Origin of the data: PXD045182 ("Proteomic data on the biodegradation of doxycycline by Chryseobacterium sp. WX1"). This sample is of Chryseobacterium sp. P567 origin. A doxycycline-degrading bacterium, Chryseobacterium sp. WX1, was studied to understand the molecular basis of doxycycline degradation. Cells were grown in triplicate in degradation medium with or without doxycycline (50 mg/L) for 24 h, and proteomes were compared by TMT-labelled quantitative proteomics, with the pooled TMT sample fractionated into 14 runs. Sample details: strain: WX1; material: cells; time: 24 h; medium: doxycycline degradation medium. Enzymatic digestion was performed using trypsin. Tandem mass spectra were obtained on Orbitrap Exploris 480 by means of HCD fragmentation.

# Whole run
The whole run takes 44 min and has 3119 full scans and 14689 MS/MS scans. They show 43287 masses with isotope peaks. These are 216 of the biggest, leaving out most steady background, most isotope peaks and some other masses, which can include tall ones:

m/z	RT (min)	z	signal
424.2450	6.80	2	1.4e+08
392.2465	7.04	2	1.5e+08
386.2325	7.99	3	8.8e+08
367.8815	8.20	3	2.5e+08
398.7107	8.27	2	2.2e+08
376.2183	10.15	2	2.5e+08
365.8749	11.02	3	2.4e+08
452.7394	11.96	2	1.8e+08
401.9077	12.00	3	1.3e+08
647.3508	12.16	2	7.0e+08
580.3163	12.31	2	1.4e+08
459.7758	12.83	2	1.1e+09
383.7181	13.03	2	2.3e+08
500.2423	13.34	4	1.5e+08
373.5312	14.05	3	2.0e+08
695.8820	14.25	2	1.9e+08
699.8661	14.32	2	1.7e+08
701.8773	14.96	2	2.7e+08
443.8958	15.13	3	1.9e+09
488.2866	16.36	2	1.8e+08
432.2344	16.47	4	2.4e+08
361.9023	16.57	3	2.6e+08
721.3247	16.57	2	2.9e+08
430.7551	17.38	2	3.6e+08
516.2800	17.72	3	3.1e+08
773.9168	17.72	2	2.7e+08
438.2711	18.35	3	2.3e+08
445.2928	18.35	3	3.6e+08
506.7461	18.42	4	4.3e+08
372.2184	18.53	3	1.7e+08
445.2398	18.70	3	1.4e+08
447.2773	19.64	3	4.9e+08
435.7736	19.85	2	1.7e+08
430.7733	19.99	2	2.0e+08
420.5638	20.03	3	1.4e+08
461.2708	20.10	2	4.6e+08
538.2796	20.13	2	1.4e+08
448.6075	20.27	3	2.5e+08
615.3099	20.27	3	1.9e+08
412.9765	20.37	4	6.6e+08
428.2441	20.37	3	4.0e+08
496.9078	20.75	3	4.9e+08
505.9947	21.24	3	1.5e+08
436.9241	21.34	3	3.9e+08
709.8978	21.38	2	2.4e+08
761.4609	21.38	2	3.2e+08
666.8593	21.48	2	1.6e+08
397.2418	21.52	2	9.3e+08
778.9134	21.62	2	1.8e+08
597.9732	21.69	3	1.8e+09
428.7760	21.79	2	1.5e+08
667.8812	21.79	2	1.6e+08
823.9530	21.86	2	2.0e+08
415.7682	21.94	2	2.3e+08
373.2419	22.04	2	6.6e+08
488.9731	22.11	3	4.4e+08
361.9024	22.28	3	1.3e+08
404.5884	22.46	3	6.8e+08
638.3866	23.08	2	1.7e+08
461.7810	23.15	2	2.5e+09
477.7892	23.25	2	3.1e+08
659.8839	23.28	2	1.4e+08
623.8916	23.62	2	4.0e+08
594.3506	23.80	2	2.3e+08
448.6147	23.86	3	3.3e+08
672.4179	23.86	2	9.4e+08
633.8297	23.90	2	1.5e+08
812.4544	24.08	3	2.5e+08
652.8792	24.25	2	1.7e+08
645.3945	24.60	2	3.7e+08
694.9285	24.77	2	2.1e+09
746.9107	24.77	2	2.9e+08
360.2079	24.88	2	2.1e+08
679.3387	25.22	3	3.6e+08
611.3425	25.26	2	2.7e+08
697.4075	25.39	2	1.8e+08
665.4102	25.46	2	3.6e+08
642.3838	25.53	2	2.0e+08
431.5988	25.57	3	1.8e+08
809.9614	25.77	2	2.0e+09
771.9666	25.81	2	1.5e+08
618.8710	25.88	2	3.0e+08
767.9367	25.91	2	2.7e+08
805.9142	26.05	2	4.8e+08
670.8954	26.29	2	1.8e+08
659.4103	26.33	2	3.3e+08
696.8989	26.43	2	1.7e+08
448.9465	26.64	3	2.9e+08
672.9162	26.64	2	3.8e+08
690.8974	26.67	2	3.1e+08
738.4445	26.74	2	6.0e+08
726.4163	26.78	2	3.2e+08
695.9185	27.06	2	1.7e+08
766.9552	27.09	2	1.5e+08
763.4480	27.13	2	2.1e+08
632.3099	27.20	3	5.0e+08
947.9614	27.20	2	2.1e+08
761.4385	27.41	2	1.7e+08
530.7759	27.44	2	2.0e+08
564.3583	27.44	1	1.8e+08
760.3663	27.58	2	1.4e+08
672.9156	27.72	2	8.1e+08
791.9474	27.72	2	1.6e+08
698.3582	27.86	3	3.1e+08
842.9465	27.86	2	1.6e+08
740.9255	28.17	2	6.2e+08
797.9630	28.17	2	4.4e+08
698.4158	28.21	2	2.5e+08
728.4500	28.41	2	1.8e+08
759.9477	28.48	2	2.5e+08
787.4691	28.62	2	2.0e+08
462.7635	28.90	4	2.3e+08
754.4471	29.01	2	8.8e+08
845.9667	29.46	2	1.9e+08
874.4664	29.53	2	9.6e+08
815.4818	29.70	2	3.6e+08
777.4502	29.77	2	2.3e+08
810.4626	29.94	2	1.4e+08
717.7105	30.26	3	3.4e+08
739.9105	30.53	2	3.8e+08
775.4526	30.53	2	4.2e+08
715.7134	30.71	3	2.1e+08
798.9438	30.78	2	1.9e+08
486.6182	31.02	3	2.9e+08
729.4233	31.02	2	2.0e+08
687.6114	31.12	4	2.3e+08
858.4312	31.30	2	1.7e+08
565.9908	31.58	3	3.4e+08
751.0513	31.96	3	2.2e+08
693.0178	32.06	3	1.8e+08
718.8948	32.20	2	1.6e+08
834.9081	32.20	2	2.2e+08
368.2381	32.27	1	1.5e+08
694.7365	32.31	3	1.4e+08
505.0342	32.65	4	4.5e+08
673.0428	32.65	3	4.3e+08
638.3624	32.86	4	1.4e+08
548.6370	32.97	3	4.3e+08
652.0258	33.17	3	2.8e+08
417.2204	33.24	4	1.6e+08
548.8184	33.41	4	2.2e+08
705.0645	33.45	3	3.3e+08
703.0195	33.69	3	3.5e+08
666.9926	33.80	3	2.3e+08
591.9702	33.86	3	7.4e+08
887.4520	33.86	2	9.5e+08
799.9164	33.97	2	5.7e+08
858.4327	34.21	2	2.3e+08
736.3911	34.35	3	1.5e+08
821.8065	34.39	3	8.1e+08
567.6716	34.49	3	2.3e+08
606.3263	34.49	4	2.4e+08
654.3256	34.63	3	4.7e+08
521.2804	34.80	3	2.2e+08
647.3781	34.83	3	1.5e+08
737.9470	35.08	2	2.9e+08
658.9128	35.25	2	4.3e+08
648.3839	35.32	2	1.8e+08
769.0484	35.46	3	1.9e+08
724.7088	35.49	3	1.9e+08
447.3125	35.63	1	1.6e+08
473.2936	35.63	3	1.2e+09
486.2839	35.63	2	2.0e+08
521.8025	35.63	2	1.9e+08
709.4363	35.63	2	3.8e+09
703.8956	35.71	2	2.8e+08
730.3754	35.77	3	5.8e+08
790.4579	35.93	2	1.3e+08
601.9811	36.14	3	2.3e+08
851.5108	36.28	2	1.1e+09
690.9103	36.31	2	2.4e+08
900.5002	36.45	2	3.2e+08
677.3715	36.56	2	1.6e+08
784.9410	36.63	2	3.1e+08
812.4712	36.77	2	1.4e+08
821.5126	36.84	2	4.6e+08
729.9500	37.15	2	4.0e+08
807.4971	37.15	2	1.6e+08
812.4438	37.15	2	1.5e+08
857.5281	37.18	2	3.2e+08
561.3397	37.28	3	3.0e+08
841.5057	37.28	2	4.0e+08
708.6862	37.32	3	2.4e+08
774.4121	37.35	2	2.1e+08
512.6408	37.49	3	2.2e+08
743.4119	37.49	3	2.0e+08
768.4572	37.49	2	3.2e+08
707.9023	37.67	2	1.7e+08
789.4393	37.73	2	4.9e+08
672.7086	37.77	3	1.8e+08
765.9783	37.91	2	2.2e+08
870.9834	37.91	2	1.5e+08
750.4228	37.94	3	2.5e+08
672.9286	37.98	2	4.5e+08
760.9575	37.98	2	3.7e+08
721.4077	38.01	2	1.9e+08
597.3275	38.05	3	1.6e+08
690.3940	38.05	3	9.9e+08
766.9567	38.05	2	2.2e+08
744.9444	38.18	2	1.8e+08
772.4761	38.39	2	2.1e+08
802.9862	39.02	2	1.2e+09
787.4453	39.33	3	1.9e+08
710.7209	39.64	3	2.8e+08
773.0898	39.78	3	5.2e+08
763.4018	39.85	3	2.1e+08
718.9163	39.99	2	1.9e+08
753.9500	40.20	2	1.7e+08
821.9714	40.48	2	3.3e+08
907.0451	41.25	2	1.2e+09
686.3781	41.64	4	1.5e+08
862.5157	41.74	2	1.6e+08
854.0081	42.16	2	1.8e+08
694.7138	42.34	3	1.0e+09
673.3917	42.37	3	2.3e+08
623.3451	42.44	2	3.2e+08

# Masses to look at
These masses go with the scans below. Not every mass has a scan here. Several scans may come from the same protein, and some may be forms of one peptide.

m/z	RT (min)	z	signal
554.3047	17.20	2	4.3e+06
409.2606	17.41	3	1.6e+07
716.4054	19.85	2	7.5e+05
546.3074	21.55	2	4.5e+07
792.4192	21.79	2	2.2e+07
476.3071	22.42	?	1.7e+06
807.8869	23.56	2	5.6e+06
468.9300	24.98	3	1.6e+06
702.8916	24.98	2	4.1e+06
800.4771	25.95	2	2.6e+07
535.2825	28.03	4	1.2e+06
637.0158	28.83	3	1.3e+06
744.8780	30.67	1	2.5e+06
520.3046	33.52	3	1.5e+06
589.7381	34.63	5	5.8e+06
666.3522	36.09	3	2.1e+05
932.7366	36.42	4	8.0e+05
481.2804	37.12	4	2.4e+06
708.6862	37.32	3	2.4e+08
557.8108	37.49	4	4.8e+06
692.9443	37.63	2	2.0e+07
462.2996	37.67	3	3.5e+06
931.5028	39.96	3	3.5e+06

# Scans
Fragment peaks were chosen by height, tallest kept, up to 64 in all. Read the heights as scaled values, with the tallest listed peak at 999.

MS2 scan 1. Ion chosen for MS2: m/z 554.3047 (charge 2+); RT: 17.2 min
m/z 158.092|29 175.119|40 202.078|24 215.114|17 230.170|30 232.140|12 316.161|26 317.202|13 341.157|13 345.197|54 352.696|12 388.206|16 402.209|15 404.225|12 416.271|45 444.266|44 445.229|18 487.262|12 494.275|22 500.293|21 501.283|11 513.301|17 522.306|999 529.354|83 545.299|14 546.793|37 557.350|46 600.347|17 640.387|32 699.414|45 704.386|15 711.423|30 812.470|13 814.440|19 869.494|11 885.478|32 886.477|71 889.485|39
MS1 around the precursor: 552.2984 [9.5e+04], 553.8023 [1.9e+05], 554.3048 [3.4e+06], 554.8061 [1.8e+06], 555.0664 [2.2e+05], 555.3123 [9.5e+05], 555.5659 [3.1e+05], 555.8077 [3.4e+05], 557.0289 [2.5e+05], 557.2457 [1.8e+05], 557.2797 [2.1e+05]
Peaks accounted for:
175.119  y1+ +R
232.140  y2+ +G
404.225  y4+ +AT
345.197  b1+ +(+229.16)-D
444.266  b2+ +V
557.350  b3+ +I
704.386  b4+ +M(+15.99)
158.092  y1-NH3+
215.114  y2-NH3+
316.161  y3-NH3+
487.262  y5-CH4SO+
600.347  y6-CH4SO+
699.414  y7-CH4SO+
640.387  b4-CH4SO+
711.423  b5-CH4SO+
812.470  b6-CH4SO+
869.494  b7-CH4SO+
317.202  a1+
416.271  a2+
529.354  a3+
522.306  precursor-CH4SO++
545.299  precursor-H2O++
230.170  tag ion
Peptide call: (+229.16)-DVIM(+15.99)ATGR, 99%
From: NADP-dependent malic enzyme (EU348_20275, A0A411DSP2, Chryseobacterium indologenes)

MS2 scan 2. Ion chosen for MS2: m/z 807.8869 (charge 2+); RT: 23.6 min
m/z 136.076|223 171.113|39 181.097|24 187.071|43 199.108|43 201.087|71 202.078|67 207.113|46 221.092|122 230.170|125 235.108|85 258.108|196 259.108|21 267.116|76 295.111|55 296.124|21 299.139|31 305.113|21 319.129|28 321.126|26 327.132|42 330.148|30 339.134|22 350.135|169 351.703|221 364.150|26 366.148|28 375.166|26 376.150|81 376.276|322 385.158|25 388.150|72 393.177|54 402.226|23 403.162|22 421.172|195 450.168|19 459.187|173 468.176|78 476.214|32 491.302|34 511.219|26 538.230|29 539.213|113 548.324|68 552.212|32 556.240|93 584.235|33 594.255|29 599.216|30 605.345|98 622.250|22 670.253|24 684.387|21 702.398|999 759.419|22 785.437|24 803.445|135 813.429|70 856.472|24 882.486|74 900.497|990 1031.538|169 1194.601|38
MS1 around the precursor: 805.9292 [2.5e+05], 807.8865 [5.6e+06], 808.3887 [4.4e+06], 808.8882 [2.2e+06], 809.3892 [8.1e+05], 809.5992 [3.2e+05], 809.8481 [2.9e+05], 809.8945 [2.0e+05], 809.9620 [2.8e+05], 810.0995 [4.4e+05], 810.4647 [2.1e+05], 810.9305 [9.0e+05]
Peaks accounted for:
376.276  y1+ +K(+229.16)
491.302  y2+ +D
548.324  y3+ +G
605.345  y4+ +G
702.398  y5+ +P
803.445  y6+ +T
402.226  y6++
900.497  y7+ +P
1031.538  y8+ +M
1194.601  y9+ +Y
221.092  b2+ +YG
350.135  b3+ +E
421.172  b4+ +A
584.235  b5+ +Y
684.387  y5-H2O+
785.437  y6-H2O+
882.486  y7-H2O+
403.162  b4-H2O+
393.177  a4+
556.240  a5+
171.113  int(PT-CO)
181.097  int(PT-H2O)
187.071  int(GE)
199.108  int(PT)
201.087  int(EA)
207.113  int(AY-CO)
235.108  int(AY)
258.108  int(GEA)
267.116  int(YM-CO)
295.111  int(YM)
327.132  int(PGGD)
330.148  int(MPT)
364.150  int(EAY)
366.148  int(AYM)
136.076  immonium Y
230.170  tag ion
Peptide call: YGEAYMPTPGGDK(+229.16), 99%
From: UDP-N-acetylglucosamine 1-carboxyvinyltransferase (murA, A0A411DK22, Chryseobacterium indologenes)

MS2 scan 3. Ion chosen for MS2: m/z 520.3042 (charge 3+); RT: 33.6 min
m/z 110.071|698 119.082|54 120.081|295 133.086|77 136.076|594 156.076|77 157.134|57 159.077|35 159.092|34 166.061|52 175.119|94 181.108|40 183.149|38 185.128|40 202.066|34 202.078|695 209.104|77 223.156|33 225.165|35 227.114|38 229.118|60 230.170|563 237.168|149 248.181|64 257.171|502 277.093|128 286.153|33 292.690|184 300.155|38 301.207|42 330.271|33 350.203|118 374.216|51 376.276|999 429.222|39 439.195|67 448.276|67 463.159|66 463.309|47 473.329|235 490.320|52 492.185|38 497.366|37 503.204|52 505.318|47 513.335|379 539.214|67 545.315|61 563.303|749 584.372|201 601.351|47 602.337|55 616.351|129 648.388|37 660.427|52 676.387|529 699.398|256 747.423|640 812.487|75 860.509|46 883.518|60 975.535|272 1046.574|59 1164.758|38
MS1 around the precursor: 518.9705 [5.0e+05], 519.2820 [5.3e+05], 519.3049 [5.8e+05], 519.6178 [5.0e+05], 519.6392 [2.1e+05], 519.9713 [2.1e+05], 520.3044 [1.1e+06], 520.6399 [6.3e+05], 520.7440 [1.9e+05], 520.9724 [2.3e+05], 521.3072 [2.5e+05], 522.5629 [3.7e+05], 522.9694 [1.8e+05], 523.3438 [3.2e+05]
Peaks accounted for:
376.276  y1+ +K(+229.16)
513.335  y2+ +H
257.171  y2++
584.372  y3+ +A
292.690  y3++
699.398  y4+ +D
350.203  y4++
812.487  y5+ +L
883.518  y6+ +A
301.207  b1+ +(+229.16)-A
448.276  b2+ +F
563.303  b3+ +D
676.387  b4+ +I
747.423  b5+ +A
860.509  b6+ +L
975.535  b7+ +D
1046.574  b8+ +A
648.388  a4+
157.134  int(IA-CO)
181.108  int(AH-CO)
185.128  int(IA)
209.104  int(AH)
229.118  int(DI)
300.155  int(DIA)
110.071  immonium H
120.081  immonium F
230.170  tag ion
Peptide call: (+229.16)-AFDIALDAHK(+229.16), 99%
From: Bifunctional (P)ppGpp synthetase/guanosine-3',5'-bis(Diphosphate) 3'-pyrophosphohydrolase (EG352_00405, A0AAD0YPB6, Chryseobacterium indologenes)

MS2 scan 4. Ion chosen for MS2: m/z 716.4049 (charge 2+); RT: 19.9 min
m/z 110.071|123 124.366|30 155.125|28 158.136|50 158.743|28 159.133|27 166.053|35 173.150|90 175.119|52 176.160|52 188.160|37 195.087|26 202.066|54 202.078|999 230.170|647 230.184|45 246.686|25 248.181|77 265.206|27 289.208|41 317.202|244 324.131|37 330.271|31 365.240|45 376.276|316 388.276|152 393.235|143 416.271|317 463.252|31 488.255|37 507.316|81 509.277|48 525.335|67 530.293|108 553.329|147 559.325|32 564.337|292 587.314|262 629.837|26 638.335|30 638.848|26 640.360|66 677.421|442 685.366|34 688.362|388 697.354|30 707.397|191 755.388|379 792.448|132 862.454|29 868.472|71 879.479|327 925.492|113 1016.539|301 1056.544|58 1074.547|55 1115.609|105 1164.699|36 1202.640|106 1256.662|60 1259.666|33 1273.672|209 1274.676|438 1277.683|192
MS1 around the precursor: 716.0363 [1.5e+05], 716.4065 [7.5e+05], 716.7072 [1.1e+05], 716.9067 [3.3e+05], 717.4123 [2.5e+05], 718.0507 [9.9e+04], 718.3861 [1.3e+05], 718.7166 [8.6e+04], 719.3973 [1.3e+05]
Peaks accounted for:
376.276  y1+ +K(+229.16)
507.316  y2+ +M
564.337  y3+ +G
677.421  y4+ +L
792.448  y5+ +D
879.479  y6+ +S
1016.539  y7+ +H
1115.609  y8+ +V
317.202  b1+ +(+229.16)-S
416.271  b2+ +V
553.329  b3+ +H
640.360  b4+ +S
755.388  b5+ +D
868.472  b6+ +L
925.492  b7+ +G
463.252  b7++
862.454  y6-NH3+
289.208  a1+
388.276  a2+
525.335  a3+
707.397  precursor-H2O++
110.071  immonium H
230.170  tag ion
Peptide call: (+229.16)-SVHSDLGMK(+229.16), 99%
From: Bifunctional (P)ppGpp synthetase/guanosine-3',5'-bis(Diphosphate) 3'-pyrophosphohydrolase (EG352_00405, A0AAD0YPB6, Chryseobacterium indologenes)

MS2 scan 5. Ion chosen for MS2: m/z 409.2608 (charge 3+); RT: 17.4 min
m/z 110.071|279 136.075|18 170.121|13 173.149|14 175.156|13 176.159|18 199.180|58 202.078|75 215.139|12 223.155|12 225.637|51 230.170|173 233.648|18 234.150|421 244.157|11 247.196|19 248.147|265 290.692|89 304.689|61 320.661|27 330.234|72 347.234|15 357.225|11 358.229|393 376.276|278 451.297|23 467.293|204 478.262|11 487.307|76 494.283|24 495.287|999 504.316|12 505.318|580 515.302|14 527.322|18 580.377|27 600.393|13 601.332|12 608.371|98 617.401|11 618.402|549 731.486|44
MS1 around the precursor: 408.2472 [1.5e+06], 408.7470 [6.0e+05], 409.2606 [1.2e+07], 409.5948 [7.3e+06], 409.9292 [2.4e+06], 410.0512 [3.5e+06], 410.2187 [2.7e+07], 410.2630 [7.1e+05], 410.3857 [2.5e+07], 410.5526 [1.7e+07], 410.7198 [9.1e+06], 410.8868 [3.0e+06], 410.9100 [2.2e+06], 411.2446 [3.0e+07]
Peaks accounted for:
376.276  y1+ +K(+229.16)
505.318  y2+ +Q(+0.98)
618.402  y3+ +L
731.486  y4+ +L
495.287  b3+ +(+229.16)-HAG
248.147  b3++
608.371  b4+ +L
304.689  b4++
487.307  y2-H2O+
600.393  y3-H2O+
467.293  a3+
580.377  a4+
110.071  immonium H
230.170  tag ion
Peptide call: (+229.16)-HAGLLQ(+0.98)K(+229.16), 40%; or (+229.16)-HAGLQ(+0.98)LK(+229.16), 30%

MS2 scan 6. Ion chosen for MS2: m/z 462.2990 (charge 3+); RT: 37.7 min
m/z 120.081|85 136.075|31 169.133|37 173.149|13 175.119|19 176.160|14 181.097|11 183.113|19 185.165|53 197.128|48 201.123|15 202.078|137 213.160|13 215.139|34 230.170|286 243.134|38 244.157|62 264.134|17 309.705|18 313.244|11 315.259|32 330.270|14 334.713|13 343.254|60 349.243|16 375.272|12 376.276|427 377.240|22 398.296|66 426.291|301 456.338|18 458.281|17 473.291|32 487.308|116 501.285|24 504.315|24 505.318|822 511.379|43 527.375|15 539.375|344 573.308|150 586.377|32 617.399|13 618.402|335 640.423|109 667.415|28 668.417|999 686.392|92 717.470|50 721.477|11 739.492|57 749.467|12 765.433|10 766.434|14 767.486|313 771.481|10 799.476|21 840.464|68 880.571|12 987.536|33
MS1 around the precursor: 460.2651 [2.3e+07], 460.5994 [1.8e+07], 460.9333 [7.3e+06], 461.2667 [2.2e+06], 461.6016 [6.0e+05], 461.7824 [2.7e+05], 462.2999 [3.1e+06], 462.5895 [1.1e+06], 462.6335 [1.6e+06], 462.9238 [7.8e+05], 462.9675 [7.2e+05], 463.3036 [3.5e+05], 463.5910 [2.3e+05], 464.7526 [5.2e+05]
Peaks accounted for:
376.276  y1+ +K(+229.16)
505.318  y2+ +E
618.402  y3+ +I
309.705  y3++
717.470  y4+ +V
426.291  b2+ +(+229.16)-PV
539.375  b3+ +L
668.417  b4+ +E
767.486  b5+ +V
880.571  b6+ +I
487.308  y2-H2O+
244.157  y2-H2O++
398.296  a2+
511.379  a3+
640.423  a4+
739.492  a5+
185.165  int(VL-CO)
213.160  int(VL)
215.139  int(LE-CO)
243.134  int(LE)
230.170  tag ion
Peptide call: (+229.16)-PVLEVIEK(+229.16), 99%
From: NADP-dependent malic enzyme (EU348_20275, A0A411DSP2, Chryseobacterium indologenes)

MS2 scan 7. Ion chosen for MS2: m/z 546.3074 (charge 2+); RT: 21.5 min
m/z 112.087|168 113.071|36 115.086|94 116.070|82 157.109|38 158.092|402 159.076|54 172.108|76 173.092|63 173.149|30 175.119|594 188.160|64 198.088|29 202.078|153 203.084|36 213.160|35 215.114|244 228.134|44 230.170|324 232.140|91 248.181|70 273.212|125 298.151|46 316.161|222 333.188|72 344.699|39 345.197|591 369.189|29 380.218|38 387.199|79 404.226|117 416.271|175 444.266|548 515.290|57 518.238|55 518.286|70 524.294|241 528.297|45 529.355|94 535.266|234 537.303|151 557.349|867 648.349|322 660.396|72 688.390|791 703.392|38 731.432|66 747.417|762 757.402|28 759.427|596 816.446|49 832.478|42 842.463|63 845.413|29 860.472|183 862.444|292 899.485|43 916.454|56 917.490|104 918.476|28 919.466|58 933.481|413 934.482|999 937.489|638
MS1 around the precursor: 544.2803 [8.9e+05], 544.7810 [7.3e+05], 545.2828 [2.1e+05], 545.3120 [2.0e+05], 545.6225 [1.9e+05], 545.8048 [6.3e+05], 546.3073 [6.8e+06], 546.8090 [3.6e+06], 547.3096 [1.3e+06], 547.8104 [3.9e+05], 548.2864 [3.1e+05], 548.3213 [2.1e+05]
Against scan 1, the neutral mass is about 15.99 Da lighter. Recurring here: scan 1's b1+, b2+, b3+, y1+, y2+ and y4+. Shifted by that mass: scan 1's b4+ to 688.390.
Peaks accounted for:
175.119  y1+ +R
232.140  y2+ +G
333.188  y3+ +T
404.226  y4+ +A
535.266  y5+ +M
648.349  y6+ +I
747.417  y7+ +V
345.197  b1+ +(+229.16)-D
444.266  b2+ +V
557.349  b3+ +I
688.390  b4+ +M
759.427  b5+ +A
860.472  b6+ +T
917.490  b7+ +G
157.109  y1-H2O+
158.092  y1-NH3+
215.114  y2-NH3+
316.161  y3-NH3+
387.199  y4-NH3+
518.238  y5-NH3+
842.463  b6-H2O+
899.485  b7-H2O+
416.271  a2+
529.355  a3+
660.396  a4+
731.432  a5+
832.478  a6+
537.303  precursor-H2O++
159.076  int(TG)
173.092  int(AT)
203.084  int(MA)
213.160  int(VI)
112.087  immonium R-NH3
230.170  tag ion
Peptide call: (+229.16)-DVIMATGR, 99%
From: NADP-dependent malic enzyme (EU348_20275, A0A411DSP2, Chryseobacterium indologenes)

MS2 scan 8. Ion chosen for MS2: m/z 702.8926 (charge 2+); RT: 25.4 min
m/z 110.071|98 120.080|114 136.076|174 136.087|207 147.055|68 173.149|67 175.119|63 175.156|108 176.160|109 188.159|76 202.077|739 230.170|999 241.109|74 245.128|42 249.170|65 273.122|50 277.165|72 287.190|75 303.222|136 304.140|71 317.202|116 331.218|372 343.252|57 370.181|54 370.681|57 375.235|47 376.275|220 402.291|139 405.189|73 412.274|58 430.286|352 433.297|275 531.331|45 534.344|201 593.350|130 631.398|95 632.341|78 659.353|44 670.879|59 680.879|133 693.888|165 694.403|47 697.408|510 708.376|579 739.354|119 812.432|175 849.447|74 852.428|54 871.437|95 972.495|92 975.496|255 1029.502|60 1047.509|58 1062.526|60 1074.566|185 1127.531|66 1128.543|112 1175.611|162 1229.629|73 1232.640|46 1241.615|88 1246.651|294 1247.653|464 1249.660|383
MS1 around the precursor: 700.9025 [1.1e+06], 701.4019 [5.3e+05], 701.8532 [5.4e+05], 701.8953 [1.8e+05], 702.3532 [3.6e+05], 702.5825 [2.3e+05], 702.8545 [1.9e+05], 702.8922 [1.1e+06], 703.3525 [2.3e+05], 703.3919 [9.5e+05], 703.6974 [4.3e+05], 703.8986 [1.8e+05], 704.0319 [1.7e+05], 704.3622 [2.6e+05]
Peaks accounted for:
376.275  y1+ +K(+229.16)
433.297  y2+ +G
534.344  y3+ +T
697.408  y4+ +Y
812.432  y5+ +D
975.496  y6+ +Y
1074.566  y7+ +V
331.218  b1+ +(+229.16)-T
430.286  b2+ +V
593.350  b3+ +Y
708.376  b4+ +D
871.437  b5+ +Y
972.495  b6+ +T
1029.502  b7+ +G
412.274  b2-H2O+
303.222  a1+
402.291  a2+
693.888  precursor-H2O++
136.076  immonium Y
230.170  tag ion
Peptide call: (+229.16)-TVYDYTGK(+229.16), 99%
From: NADP-dependent malic enzyme (EU348_20275, A0A411DSP2, Chryseobacterium indologenes)

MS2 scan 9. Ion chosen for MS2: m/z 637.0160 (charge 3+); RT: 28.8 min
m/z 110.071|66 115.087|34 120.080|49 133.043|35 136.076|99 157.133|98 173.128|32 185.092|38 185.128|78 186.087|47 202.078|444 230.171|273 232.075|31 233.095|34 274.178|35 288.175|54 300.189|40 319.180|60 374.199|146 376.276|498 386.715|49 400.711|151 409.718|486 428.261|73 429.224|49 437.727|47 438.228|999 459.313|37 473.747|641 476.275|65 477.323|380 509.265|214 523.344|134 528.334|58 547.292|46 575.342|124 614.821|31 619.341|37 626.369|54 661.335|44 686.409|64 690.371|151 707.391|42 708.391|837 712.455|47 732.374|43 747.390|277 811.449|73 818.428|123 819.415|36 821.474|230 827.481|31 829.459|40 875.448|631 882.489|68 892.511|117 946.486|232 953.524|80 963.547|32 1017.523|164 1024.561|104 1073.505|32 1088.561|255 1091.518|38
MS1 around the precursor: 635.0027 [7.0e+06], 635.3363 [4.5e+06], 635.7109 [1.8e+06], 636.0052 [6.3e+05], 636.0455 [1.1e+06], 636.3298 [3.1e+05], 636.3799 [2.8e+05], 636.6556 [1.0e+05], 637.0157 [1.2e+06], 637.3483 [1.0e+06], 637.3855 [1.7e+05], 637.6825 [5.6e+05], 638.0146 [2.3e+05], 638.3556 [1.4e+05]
Peaks accounted for:
376.276  y1+ +K(+229.16)
477.323  y2+ +T
319.180  y3++ +C(+57.02)
708.391  y4+ +A
821.474  y5+ +I
892.511  y6+ +A
963.547  y7+ +A
476.275  b2+ +(+229.16)-M(+15.99)V
575.342  b3+ +V
690.371  b4+ +N(+0.98)
747.390  b5+ +G
818.428  b6+ +A
875.448  b7+ +G
946.486  b8+ +A
1017.523  b9+ +A
1088.561  b10+ +A
459.313  y2-H2O+
619.341  y3-H2O+
626.369  b4-CH4SO+
811.449  b7-CH4SO+
882.489  b8-CH4SO+
953.524  b9-CH4SO+
1024.561  b10-CH4SO+
157.133  int(AI-CO)
185.128  int(AI)
186.087  int(GAG)
232.075  int(AC(+57.02))
133.043  immonium C(cam)
230.171  tag ion
Peptide call: (+229.16)-M(+15.99)VVN(+0.98)GAGAAAIAC(+57.02)TK(+229.16), 99%
From: NADP-dependent malic enzyme (EU348_20275, A0A411DSP2, Chryseobacterium indologenes)

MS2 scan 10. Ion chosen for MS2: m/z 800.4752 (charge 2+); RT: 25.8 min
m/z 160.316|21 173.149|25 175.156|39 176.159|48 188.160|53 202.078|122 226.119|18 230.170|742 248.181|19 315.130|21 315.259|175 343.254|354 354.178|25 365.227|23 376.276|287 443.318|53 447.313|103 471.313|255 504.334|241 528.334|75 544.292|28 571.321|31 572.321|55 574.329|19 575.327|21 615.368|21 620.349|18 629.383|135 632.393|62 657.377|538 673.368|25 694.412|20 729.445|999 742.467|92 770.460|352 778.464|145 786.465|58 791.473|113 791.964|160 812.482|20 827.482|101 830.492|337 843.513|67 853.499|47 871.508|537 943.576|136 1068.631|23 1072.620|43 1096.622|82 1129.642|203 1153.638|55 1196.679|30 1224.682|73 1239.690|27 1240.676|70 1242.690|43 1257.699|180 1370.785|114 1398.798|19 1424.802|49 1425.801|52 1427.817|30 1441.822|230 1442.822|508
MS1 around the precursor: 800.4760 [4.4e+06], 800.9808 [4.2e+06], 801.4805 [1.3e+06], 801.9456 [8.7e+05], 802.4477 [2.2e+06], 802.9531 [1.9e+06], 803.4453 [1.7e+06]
Peaks accounted for:
376.276  y1+ +K(+229.16)
447.313  y2+ +A
504.334  y3+ +G
632.393  y4+ +Q
729.445  y5+ +P
365.227  y5++
830.492  y6+ +T
943.576  y7+ +I
1072.620  y8+ +E
1129.642  y9+ +G
1257.699  y10+ +Q
343.254  b1+ +(+229.16)-L
471.313  b2+ +Q
528.334  b3+ +G
657.377  b4+ +E
770.460  b5+ +I
871.508  b6+ +T
1096.622  b8+ +PQ
1153.638  b9+ +G
1224.682  b10+ +A
615.368  y4-NH3+
812.482  y6-H2O+
1239.690  y10-H2O+
1240.676  y10-NH3+
620.349  y10-H2O++
853.499  b6-H2O+
315.259  a1+
443.318  a2+
629.383  a4+
742.467  a5+
843.513  a6+
1068.631  a8+
1196.679  a10+
791.473  precursor-H2O++
791.964  precursor-NH3++
226.119  int(PQ)
315.130  int(QGE)
354.178  int(PQGA)
230.170  tag ion
Peptide call: (+229.16)-LQGEITPQGAK(+229.16), 99%
From: UDP-N-acetylglucosamine 1-carboxyvinyltransferase (murA, A0A411DK22, Chryseobacterium indologenes)

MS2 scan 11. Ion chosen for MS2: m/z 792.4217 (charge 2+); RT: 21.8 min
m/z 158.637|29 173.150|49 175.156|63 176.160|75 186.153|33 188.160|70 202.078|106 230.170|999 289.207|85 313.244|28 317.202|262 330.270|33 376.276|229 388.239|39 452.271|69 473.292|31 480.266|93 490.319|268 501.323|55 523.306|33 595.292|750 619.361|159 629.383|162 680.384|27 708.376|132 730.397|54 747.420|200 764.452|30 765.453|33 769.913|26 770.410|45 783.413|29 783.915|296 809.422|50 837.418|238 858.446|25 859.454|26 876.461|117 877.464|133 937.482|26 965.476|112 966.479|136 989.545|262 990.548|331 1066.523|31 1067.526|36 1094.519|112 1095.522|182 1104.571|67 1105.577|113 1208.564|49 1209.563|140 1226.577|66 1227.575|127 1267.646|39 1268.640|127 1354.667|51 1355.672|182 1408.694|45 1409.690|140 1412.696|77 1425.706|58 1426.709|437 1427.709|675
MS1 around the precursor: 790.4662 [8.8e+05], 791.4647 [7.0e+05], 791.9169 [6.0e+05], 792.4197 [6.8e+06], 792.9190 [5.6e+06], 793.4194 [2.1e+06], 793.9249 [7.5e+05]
Peaks accounted for:
376.276  y1+ +K(+229.16)
490.319  y2+ +N
619.361  y3+ +E
747.420  y4+ +Q
876.461  y5+ +E
989.545  y6+ +L
1104.571  y7+ +D
1267.646  y8+ +Y
317.202  b1+ +(+229.16)-S
480.266  b2+ +Y
595.292  b3+ +D
708.376  b4+ +L
837.418  b5+ +E
965.476  b6+ +Q
1094.519  b7+ +E
1208.564  b8+ +N
473.292  y2-NH3+
730.397  y4-NH3+
858.446  y5-H2O+
289.207  a1+
452.271  a2+
680.384  a4+
809.422  a5+
937.482  a6+
1066.523  a7+
783.413  precursor-H2O++
230.170  tag ion
859.454  y5-H2O+ 13C
966.479  b6+ 13C
1067.526  a7+ 13C
Peptide call: (+229.16)-SYDLEQENK(+229.16), 99%
From: Bifunctional (P)ppGpp synthetase/guanosine-3',5'-bis(Diphosphate) 3'-pyrophosphohydrolase (EG352_00405, A0AAD0YPB6, Chryseobacterium indologenes)

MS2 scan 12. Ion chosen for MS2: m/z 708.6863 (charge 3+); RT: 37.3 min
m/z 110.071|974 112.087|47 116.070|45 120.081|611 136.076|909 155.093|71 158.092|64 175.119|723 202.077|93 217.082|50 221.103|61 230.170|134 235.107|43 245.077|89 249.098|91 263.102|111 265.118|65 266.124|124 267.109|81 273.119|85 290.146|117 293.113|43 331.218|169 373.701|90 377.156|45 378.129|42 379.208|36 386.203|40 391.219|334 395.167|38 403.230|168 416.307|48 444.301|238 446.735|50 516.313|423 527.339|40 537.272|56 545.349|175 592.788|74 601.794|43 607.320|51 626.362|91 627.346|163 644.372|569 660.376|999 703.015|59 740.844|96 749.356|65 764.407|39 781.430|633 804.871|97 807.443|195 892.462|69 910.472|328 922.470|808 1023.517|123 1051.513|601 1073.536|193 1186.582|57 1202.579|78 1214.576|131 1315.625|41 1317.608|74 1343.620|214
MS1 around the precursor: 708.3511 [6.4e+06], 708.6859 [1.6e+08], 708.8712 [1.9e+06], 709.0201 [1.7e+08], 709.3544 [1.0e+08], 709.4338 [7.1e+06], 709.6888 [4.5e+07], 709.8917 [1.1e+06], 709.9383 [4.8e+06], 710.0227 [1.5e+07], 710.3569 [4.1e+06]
Peaks accounted for:
175.119  y1+ +R
290.146  y2+ +D
403.230  y3+ +L
516.313  y4+ +L
644.372  y5+ +Q
781.430  y6+ +H
391.219  y6++
910.472  y7+ +E
1073.536  y8+ +Y
537.272  y8++
1202.579  y9+ +E
601.794  y9++
1317.608  y10+ +D
331.218  b1+ +(+229.16)-T
444.301  b2+ +I
545.349  b3+ +T
660.376  b4+ +D
807.443  b5+ +F
922.470  b6+ +D
1051.513  b7+ +E
1214.576  b8+ +Y
1343.620  b9+ +E
740.844  b10++ +H
804.871  b11++ +Q
158.092  y1-NH3+
273.119  y2-NH3+
386.203  y3-NH3+
626.362  y5-H2O+
627.346  y5-NH3+
764.407  y6-NH3+
892.462  y7-H2O+
446.735  y7-H2O++
592.788  y9-H2O++
527.339  b3-H2O+
416.307  a2+
1023.517  a7+
1186.582  a8+
1315.625  a9+
703.015  precursor-NH3+++
217.082  int(TD)
235.107  int(DF-CO)
245.077  int(DE)
249.098  int(EH-H2O)
263.102  int(DF)
265.118  int(EY-CO)
266.124  int(HQ)
267.109  int(EH)
293.113  int(EY)
377.156  int(EHQ-H2O)
378.129  int(DFD)
379.208  int(HQL)
395.167  int(EHQ)
110.071  immonium H
112.087  immonium R-NH3
120.081  immonium F
136.076  immonium Y
230.170  tag ion
Peptide call: (+229.16)-TITDFDEYEHQLLDR, 99%
From: NADP-dependent malic enzyme (EU348_20275, A0A411DSP2, Chryseobacterium indologenes)

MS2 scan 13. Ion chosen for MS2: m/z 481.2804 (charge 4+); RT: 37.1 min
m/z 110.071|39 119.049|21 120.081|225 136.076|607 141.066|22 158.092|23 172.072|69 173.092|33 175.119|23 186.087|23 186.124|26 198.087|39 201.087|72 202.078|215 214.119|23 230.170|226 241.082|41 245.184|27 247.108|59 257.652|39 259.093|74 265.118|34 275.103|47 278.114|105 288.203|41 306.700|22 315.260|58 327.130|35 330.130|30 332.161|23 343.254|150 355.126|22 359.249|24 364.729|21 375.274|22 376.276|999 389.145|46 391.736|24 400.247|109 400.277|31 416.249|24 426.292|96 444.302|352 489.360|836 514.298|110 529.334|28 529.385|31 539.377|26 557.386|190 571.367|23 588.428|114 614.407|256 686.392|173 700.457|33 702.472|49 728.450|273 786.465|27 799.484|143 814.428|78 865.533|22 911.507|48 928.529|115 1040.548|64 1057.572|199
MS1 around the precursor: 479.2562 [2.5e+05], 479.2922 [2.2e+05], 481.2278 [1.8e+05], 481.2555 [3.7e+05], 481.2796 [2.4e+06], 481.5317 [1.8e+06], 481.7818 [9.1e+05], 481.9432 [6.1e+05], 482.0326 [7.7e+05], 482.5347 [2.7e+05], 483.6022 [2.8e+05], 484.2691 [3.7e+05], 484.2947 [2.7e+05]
Peaks accounted for:
376.276  y1+ +K(+229.16)
489.360  y2+ +L
245.184  y2++
588.428  y3+ +V
702.472  y4+ +N
865.533  y5+ +Y
343.254  b1+ +(+229.16)-I
444.302  b2+ +T
557.386  b3+ +L
614.407  b4+ +G
728.450  b5+ +N
799.484  b6+ +A
928.529  b7+ +E
1057.572  b8+ +E
359.249  y1-NH3+
426.292  b2-H2O+
539.377  b3-H2O+
911.507  b7-NH3+
1040.548  b8-NH3+
315.260  a1+
700.457  a5+
158.092  int(NA-CO)
172.072  int(GN)
173.092  int(AE-CO)
186.087  int(NA)
186.124  int(NV-CO)
201.087  int(AE)
214.119  int(NV)
241.082  int(EE-H2O)
259.093  int(EE)
278.114  int(YN)
330.130  int(AEE)
136.076  immonium Y
230.170  tag ion
Peptide call: (+229.16)-ITLGNAEEYNVLK(+229.16), 99%
From: NADP-dependent malic enzyme (EU348_20275, A0A411DSP2, Chryseobacterium indologenes)

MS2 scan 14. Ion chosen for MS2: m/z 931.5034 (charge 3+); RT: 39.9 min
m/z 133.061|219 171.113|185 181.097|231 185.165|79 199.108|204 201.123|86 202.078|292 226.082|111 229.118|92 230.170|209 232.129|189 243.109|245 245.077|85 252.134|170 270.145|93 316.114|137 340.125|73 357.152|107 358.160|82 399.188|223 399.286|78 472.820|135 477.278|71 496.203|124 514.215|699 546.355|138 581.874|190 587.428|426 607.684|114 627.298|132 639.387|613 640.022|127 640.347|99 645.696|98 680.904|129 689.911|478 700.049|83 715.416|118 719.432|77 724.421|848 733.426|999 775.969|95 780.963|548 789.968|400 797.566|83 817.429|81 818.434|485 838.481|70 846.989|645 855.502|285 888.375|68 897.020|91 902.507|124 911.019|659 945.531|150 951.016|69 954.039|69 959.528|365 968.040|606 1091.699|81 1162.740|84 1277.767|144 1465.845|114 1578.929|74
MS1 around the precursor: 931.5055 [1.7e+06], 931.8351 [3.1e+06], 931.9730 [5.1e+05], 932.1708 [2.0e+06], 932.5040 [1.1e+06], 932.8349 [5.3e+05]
Peaks accounted for:
133.061  y1+ +N
232.129  y2+ +V
587.428  b1+ +(+229.16)-K(+229.16)
797.566  b3+ +PI
399.286  b3++
472.820  b4++ +F
1091.699  b5+ +F
546.355  b5++
1162.740  b6+ +A
581.874  b6++
1277.767  b7+ +D
639.387  b7++
689.911  b8++ +T
1465.845  b9+ +S
733.426  b9++
1578.929  b10+ +I
789.968  b10++
846.989  b11++ +N
911.019  b12++ +Q
968.040  b13++ +N
680.904  b8-H2O++
724.421  b9-H2O++
780.963  b10-H2O++
838.481  b11-NH3++
902.507  b12-NH3++
959.528  b13-NH3++
171.113  int(PT-CO)
181.097  int(PT-H2O)
199.108  int(PT)
201.123  int(SI)
229.118  int(DL)
243.109  int(NQ)
245.077  int(ED)
252.134  int(PTA-H2O)
270.145  int(PTA)
316.114  int(AED)
357.152  int(NQN)
358.160  int(EDL)
399.188  int(PTAE)
514.215  int(PTAED)
627.298  int(PTAEDL)
230.170  tag ion
Peptide call: (+229.16)-K(+229.16)PIFFADTSINQNPTAEDLVN, 99%
From: NADP-dependent malic enzyme (EU348_20275, A0A411DSP2, Chryseobacterium indologenes)

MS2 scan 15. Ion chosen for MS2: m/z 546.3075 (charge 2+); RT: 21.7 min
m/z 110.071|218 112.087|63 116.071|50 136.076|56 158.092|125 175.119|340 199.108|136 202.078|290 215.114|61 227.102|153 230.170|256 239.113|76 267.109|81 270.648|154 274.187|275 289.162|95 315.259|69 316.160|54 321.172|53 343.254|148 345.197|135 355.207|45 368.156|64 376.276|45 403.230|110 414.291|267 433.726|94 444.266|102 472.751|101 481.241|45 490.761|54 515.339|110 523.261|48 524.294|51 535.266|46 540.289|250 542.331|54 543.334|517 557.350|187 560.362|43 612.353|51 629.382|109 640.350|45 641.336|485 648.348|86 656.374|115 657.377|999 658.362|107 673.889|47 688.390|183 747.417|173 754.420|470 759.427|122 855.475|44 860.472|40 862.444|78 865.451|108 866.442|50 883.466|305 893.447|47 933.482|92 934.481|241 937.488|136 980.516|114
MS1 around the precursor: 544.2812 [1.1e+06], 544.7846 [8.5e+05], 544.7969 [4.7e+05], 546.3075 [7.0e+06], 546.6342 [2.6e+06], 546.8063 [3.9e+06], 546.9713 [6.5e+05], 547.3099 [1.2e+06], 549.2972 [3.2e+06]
Same precursor as scan 7 and at about the same time. The peaks in common include that scan's b3+, b4+, b5+, b6+, y1+, y5+, y6+ and y7+.
Peaks accounted for:
175.119  y1+ +R
535.266  y5+
648.348  y6+ +I
747.417  y7+ +V
345.197  b1+ +(+229.16)-D
444.266  b2+ +V
557.350  b3+ +I
688.390  b4+ +M
759.427  b5+ +A
860.472  b6+ +T
158.092  y1-NH3+
215.114  y2-NH3+
316.160  y3-NH3+
112.087  immonium R-NH3
230.170  tag ion
Peptide call: (+229.16)-DVIMATGR, 99%
From: NADP-dependent malic enzyme (EU348_20275, A0A411DSP2, Chryseobacterium indologenes)

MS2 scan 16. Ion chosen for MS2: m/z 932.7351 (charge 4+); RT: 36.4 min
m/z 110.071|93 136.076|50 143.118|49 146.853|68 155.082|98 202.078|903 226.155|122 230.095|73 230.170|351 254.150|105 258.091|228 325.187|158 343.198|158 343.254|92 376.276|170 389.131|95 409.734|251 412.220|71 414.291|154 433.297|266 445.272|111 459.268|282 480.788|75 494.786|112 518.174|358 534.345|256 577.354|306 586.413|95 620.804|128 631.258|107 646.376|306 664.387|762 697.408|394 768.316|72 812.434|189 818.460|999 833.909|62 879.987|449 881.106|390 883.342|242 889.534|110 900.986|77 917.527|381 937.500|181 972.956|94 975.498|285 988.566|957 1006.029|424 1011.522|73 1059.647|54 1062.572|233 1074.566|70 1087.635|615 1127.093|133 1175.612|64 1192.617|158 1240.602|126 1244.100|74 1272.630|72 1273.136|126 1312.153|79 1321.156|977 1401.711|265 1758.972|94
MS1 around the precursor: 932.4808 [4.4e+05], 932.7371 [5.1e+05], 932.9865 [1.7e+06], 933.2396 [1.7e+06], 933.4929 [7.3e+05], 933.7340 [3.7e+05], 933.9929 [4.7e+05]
Relative to scan 8, the neutral mass is about 2323.14 Da heavier. Recurring here: scan 8's y1+, y2+, y3+, y4+, y5+, y6+ and y7+.
Peaks accounted for:
376.276  y1+ +K(+229.16)
433.297  y2+ +G
534.345  y3+ +T
697.408  y4+ +Y
812.434  y5+ +D
975.498  y6+ +Y
1074.566  y7+ +V
1175.612  y8+ +T
1401.711  y10+ +PE
1758.972  y11+ +K(+229.16)
879.987  y11++
937.500  y12++ +D
1006.029  y13++ +H
1062.572  y14++ +I
1127.093  y15++ +E
1192.617  y16++ +M
1272.630  y17++ +C(+57.02)
1321.156  y18++ +P
881.106  y18+++
343.254  b1+ +(+229.16)-L
414.291  b2+ +A
577.354  b3+ +Y
664.387  b4+ +S
818.460  b6+ +PG
917.527  b7+ +V
988.566  b8+ +A
1087.635  b9+ +V
1312.153  y18-H2O++
646.376  b4-H2O+
889.534  a7+
155.082  int(PG)
230.095  int(PC(+57.02)-CO)
254.150  int(PGV)
258.091  int(PC(+57.02))
325.187  int(PGVA)
389.131  int(PC(+57.02)M)
518.174  int(PC(+57.02)ME)
631.258  int(PC(+57.02)MEI)
768.316  int(PC(+57.02)MEIH)
110.071  immonium H
136.076  immonium Y
230.170  tag ion
1273.136  y17++ 13C
Peptide call: (+229.16)-LAYSPGVAVPC(+57.02)MEIHDK(+229.16)PETVYDYTGK(+229.16), 99%
From: NADP-dependent malic enzyme (EU348_20275, A0A411DSP2, Chryseobacterium indologenes)

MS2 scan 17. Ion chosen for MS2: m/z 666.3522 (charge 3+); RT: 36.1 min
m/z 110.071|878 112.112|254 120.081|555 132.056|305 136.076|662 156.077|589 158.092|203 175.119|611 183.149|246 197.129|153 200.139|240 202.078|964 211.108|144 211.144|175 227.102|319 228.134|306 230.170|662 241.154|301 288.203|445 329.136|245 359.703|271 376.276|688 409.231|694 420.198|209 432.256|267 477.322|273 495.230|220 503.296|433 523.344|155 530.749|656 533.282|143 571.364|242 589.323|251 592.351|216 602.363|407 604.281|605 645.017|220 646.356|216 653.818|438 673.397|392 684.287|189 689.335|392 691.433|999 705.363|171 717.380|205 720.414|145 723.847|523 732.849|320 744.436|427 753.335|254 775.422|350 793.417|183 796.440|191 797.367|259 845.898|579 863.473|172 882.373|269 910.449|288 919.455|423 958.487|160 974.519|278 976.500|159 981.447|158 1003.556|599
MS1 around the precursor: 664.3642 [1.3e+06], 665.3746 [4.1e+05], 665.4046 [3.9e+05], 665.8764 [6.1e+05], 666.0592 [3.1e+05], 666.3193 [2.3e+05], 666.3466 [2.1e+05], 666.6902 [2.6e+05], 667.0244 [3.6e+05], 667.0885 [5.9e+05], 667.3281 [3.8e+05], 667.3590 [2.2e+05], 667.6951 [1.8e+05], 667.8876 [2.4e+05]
Peaks accounted for:
175.119  y1+ +R
409.231  y3+ +PH
684.287  y5+ +C(+57.02)D
797.367  y6+ +L
910.449  y7+ +I
571.364  b3+ +(+229.16)-LID
775.422  b5+ +M(+15.99)G
974.519  b7+ +AQ
158.092  y1-NH3+
645.017  precursor-CH4SO+++
110.071  immonium H
230.170  tag ion
Peptide call: (+229.16)-LIDM(+15.99)GAQIILC(+57.02)DPHR, 98%
From: UDP-N-acetylglucosamine 1-carboxyvinyltransferase (murA, A0A411DK22, Chryseobacterium indologenes)

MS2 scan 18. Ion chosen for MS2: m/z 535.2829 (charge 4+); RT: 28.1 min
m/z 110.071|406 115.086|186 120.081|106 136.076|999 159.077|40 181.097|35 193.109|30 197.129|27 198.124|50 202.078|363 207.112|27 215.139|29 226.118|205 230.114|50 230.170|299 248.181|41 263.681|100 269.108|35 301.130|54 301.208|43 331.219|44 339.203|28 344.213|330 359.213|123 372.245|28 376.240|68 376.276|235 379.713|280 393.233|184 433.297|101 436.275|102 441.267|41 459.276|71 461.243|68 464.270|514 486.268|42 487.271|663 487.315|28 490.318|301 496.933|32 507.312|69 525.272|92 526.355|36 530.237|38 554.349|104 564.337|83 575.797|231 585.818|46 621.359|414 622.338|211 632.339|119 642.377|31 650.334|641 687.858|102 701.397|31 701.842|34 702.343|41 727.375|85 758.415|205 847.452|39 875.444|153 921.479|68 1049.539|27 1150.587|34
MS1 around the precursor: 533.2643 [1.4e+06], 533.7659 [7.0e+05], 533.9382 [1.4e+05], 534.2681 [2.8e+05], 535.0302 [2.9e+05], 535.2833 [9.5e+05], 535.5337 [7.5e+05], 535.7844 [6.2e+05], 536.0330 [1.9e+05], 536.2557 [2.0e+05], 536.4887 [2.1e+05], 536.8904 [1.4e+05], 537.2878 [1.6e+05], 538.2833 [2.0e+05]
Peaks accounted for:
376.276  y1+ +K(+229.16)
490.318  y2+ +N
921.479  y5+ +FHM(+15.99)
461.243  y5++
1049.539  y7+ +GA
525.272  y7++
1150.587  y8+ +T
575.797  y8++
632.339  y9++ +I
496.933  y11+++ +PQ
359.213  b1+ +(+229.16)-E
487.271  b2+ +Q
650.334  b3+ +Y
875.444  b5+ +PQ
687.858  y10-NH3++
331.219  a1+
459.276  a2+
622.338  a3+
847.452  a5+
159.077  int(TG)
197.129  int(IT-H2O)
198.124  int(PQ-CO)
215.139  int(IT)
226.118  int(PQ)
230.114  int(TGA)
339.203  int(PQI)
110.071  immonium H
120.081  immonium F
136.076  immonium Y
230.170  tag ion
Peptide call: (+229.16)-EQYPQITGAFHM(+15.99)NK(+229.16), 95%; or (+229.16)-EQYPQITGAFH(+15.99)MNK(+229.16), 5%
From: MmcQ-like protein (AOB46_12705, A0A0N0IVQ2, Chryseobacterium indologenes)

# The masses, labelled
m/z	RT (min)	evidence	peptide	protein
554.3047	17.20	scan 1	(+229.16)-DVIM(+15.99)ATGR	NADP-dependent malic enzyme (A0A411DSP2)
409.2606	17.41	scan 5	(+229.16)-HAGLLQ(+0.98)K(+229.16) (only a guess)	-
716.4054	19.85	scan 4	(+229.16)-SVHSDLGMK(+229.16)	Bifunctional (P)ppGpp synthetase/guanosine-3',5'-bis(Diphosphate) 3'-pyrophosphohydrolase (A0AAD0YPB6)
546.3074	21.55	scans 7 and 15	(+229.16)-DVIMATGR	NADP-dependent malic enzyme (A0A411DSP2)
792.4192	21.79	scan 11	(+229.16)-SYDLEQENK(+229.16)	Bifunctional (P)ppGpp synthetase/guanosine-3',5'-bis(Diphosphate) 3'-pyrophosphohydrolase (A0AAD0YPB6)
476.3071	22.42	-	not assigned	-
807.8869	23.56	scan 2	YGEAYMPTPGGDK(+229.16)	murA
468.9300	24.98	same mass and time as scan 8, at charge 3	(+229.16)-TVYDYTGK(+229.16)	NADP-dependent malic enzyme (A0A411DSP2)
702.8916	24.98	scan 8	(+229.16)-TVYDYTGK(+229.16)	NADP-dependent malic enzyme (A0A411DSP2)
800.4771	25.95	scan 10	(+229.16)-LQGEITPQGAK(+229.16)	murA
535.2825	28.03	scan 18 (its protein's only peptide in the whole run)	(+229.16)-EQYPQITGAFHM(+15.99)NK(+229.16) (site uncertain)	MmcQ-like protein (A0A0N0IVQ2) (rests on one peptide)
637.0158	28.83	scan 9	(+229.16)-M(+15.99)VVN(+0.98)GAGAAAIAC(+57.02)TK(+229.16)	NADP-dependent malic enzyme (A0A411DSP2)
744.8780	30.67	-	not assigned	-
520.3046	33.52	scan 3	(+229.16)-AFDIALDAHK(+229.16)	Bifunctional (P)ppGpp synthetase/guanosine-3',5'-bis(Diphosphate) 3'-pyrophosphohydrolase (A0AAD0YPB6)
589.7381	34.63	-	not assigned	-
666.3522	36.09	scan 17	(+229.16)-LIDM(+15.99)GAQIILC(+57.02)DPHR	murA
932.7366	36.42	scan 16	(+229.16)-LAYSPGVAVPC(+57.02)MEIHDK(+229.16)PETVYDYTGK(+229.16)	NADP-dependent malic enzyme (A0A411DSP2)
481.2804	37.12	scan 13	(+229.16)-ITLGNAEEYNVLK(+229.16)	NADP-dependent malic enzyme (A0A411DSP2)
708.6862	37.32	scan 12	(+229.16)-TITDFDEYEHQLLDR	NADP-dependent malic enzyme (A0A411DSP2)
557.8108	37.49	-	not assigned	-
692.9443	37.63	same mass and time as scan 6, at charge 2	(+229.16)-PVLEVIEK(+229.16)	NADP-dependent malic enzyme (A0A411DSP2)
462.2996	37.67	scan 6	(+229.16)-PVLEVIEK(+229.16)	NADP-dependent malic enzyme (A0A411DSP2)
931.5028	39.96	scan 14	(+229.16)-K(+229.16)PIFFADTSINQNPTAEDLVN	NADP-dependent malic enzyme (A0A411DSP2)

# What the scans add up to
- Scans 1, 6, 7, 8, 9, 12, 13, 14, 15 and 16: 8 peptides of NADP-dependent malic enzyme (EU348_20275, A0A411DSP2, Chryseobacterium indologenes). These scans cover residues 44-70, 197-211, 309-316, 414-428, 450-462, 569-576 and 594-614 of its 761 residues.
- Scans 2, 10 and 17: 3 peptides of UDP-N-acetylglucosamine 1-carboxyvinyltransferase (murA, A0A411DK22, Chryseobacterium indologenes). These scans cover residues 13-23, 111-123 and 353-367 of its 435 residues.
- Scans 3, 4 and 11: 3 peptides of Bifunctional (P)ppGpp synthetase/guanosine-3',5'-bis(Diphosphate) 3'-pyrophosphohydrolase (EG352_00405, A0AAD0YPB6, Chryseobacterium indologenes). These scans cover residues 2-10, 38-47 and 430-438 of its 736 residues.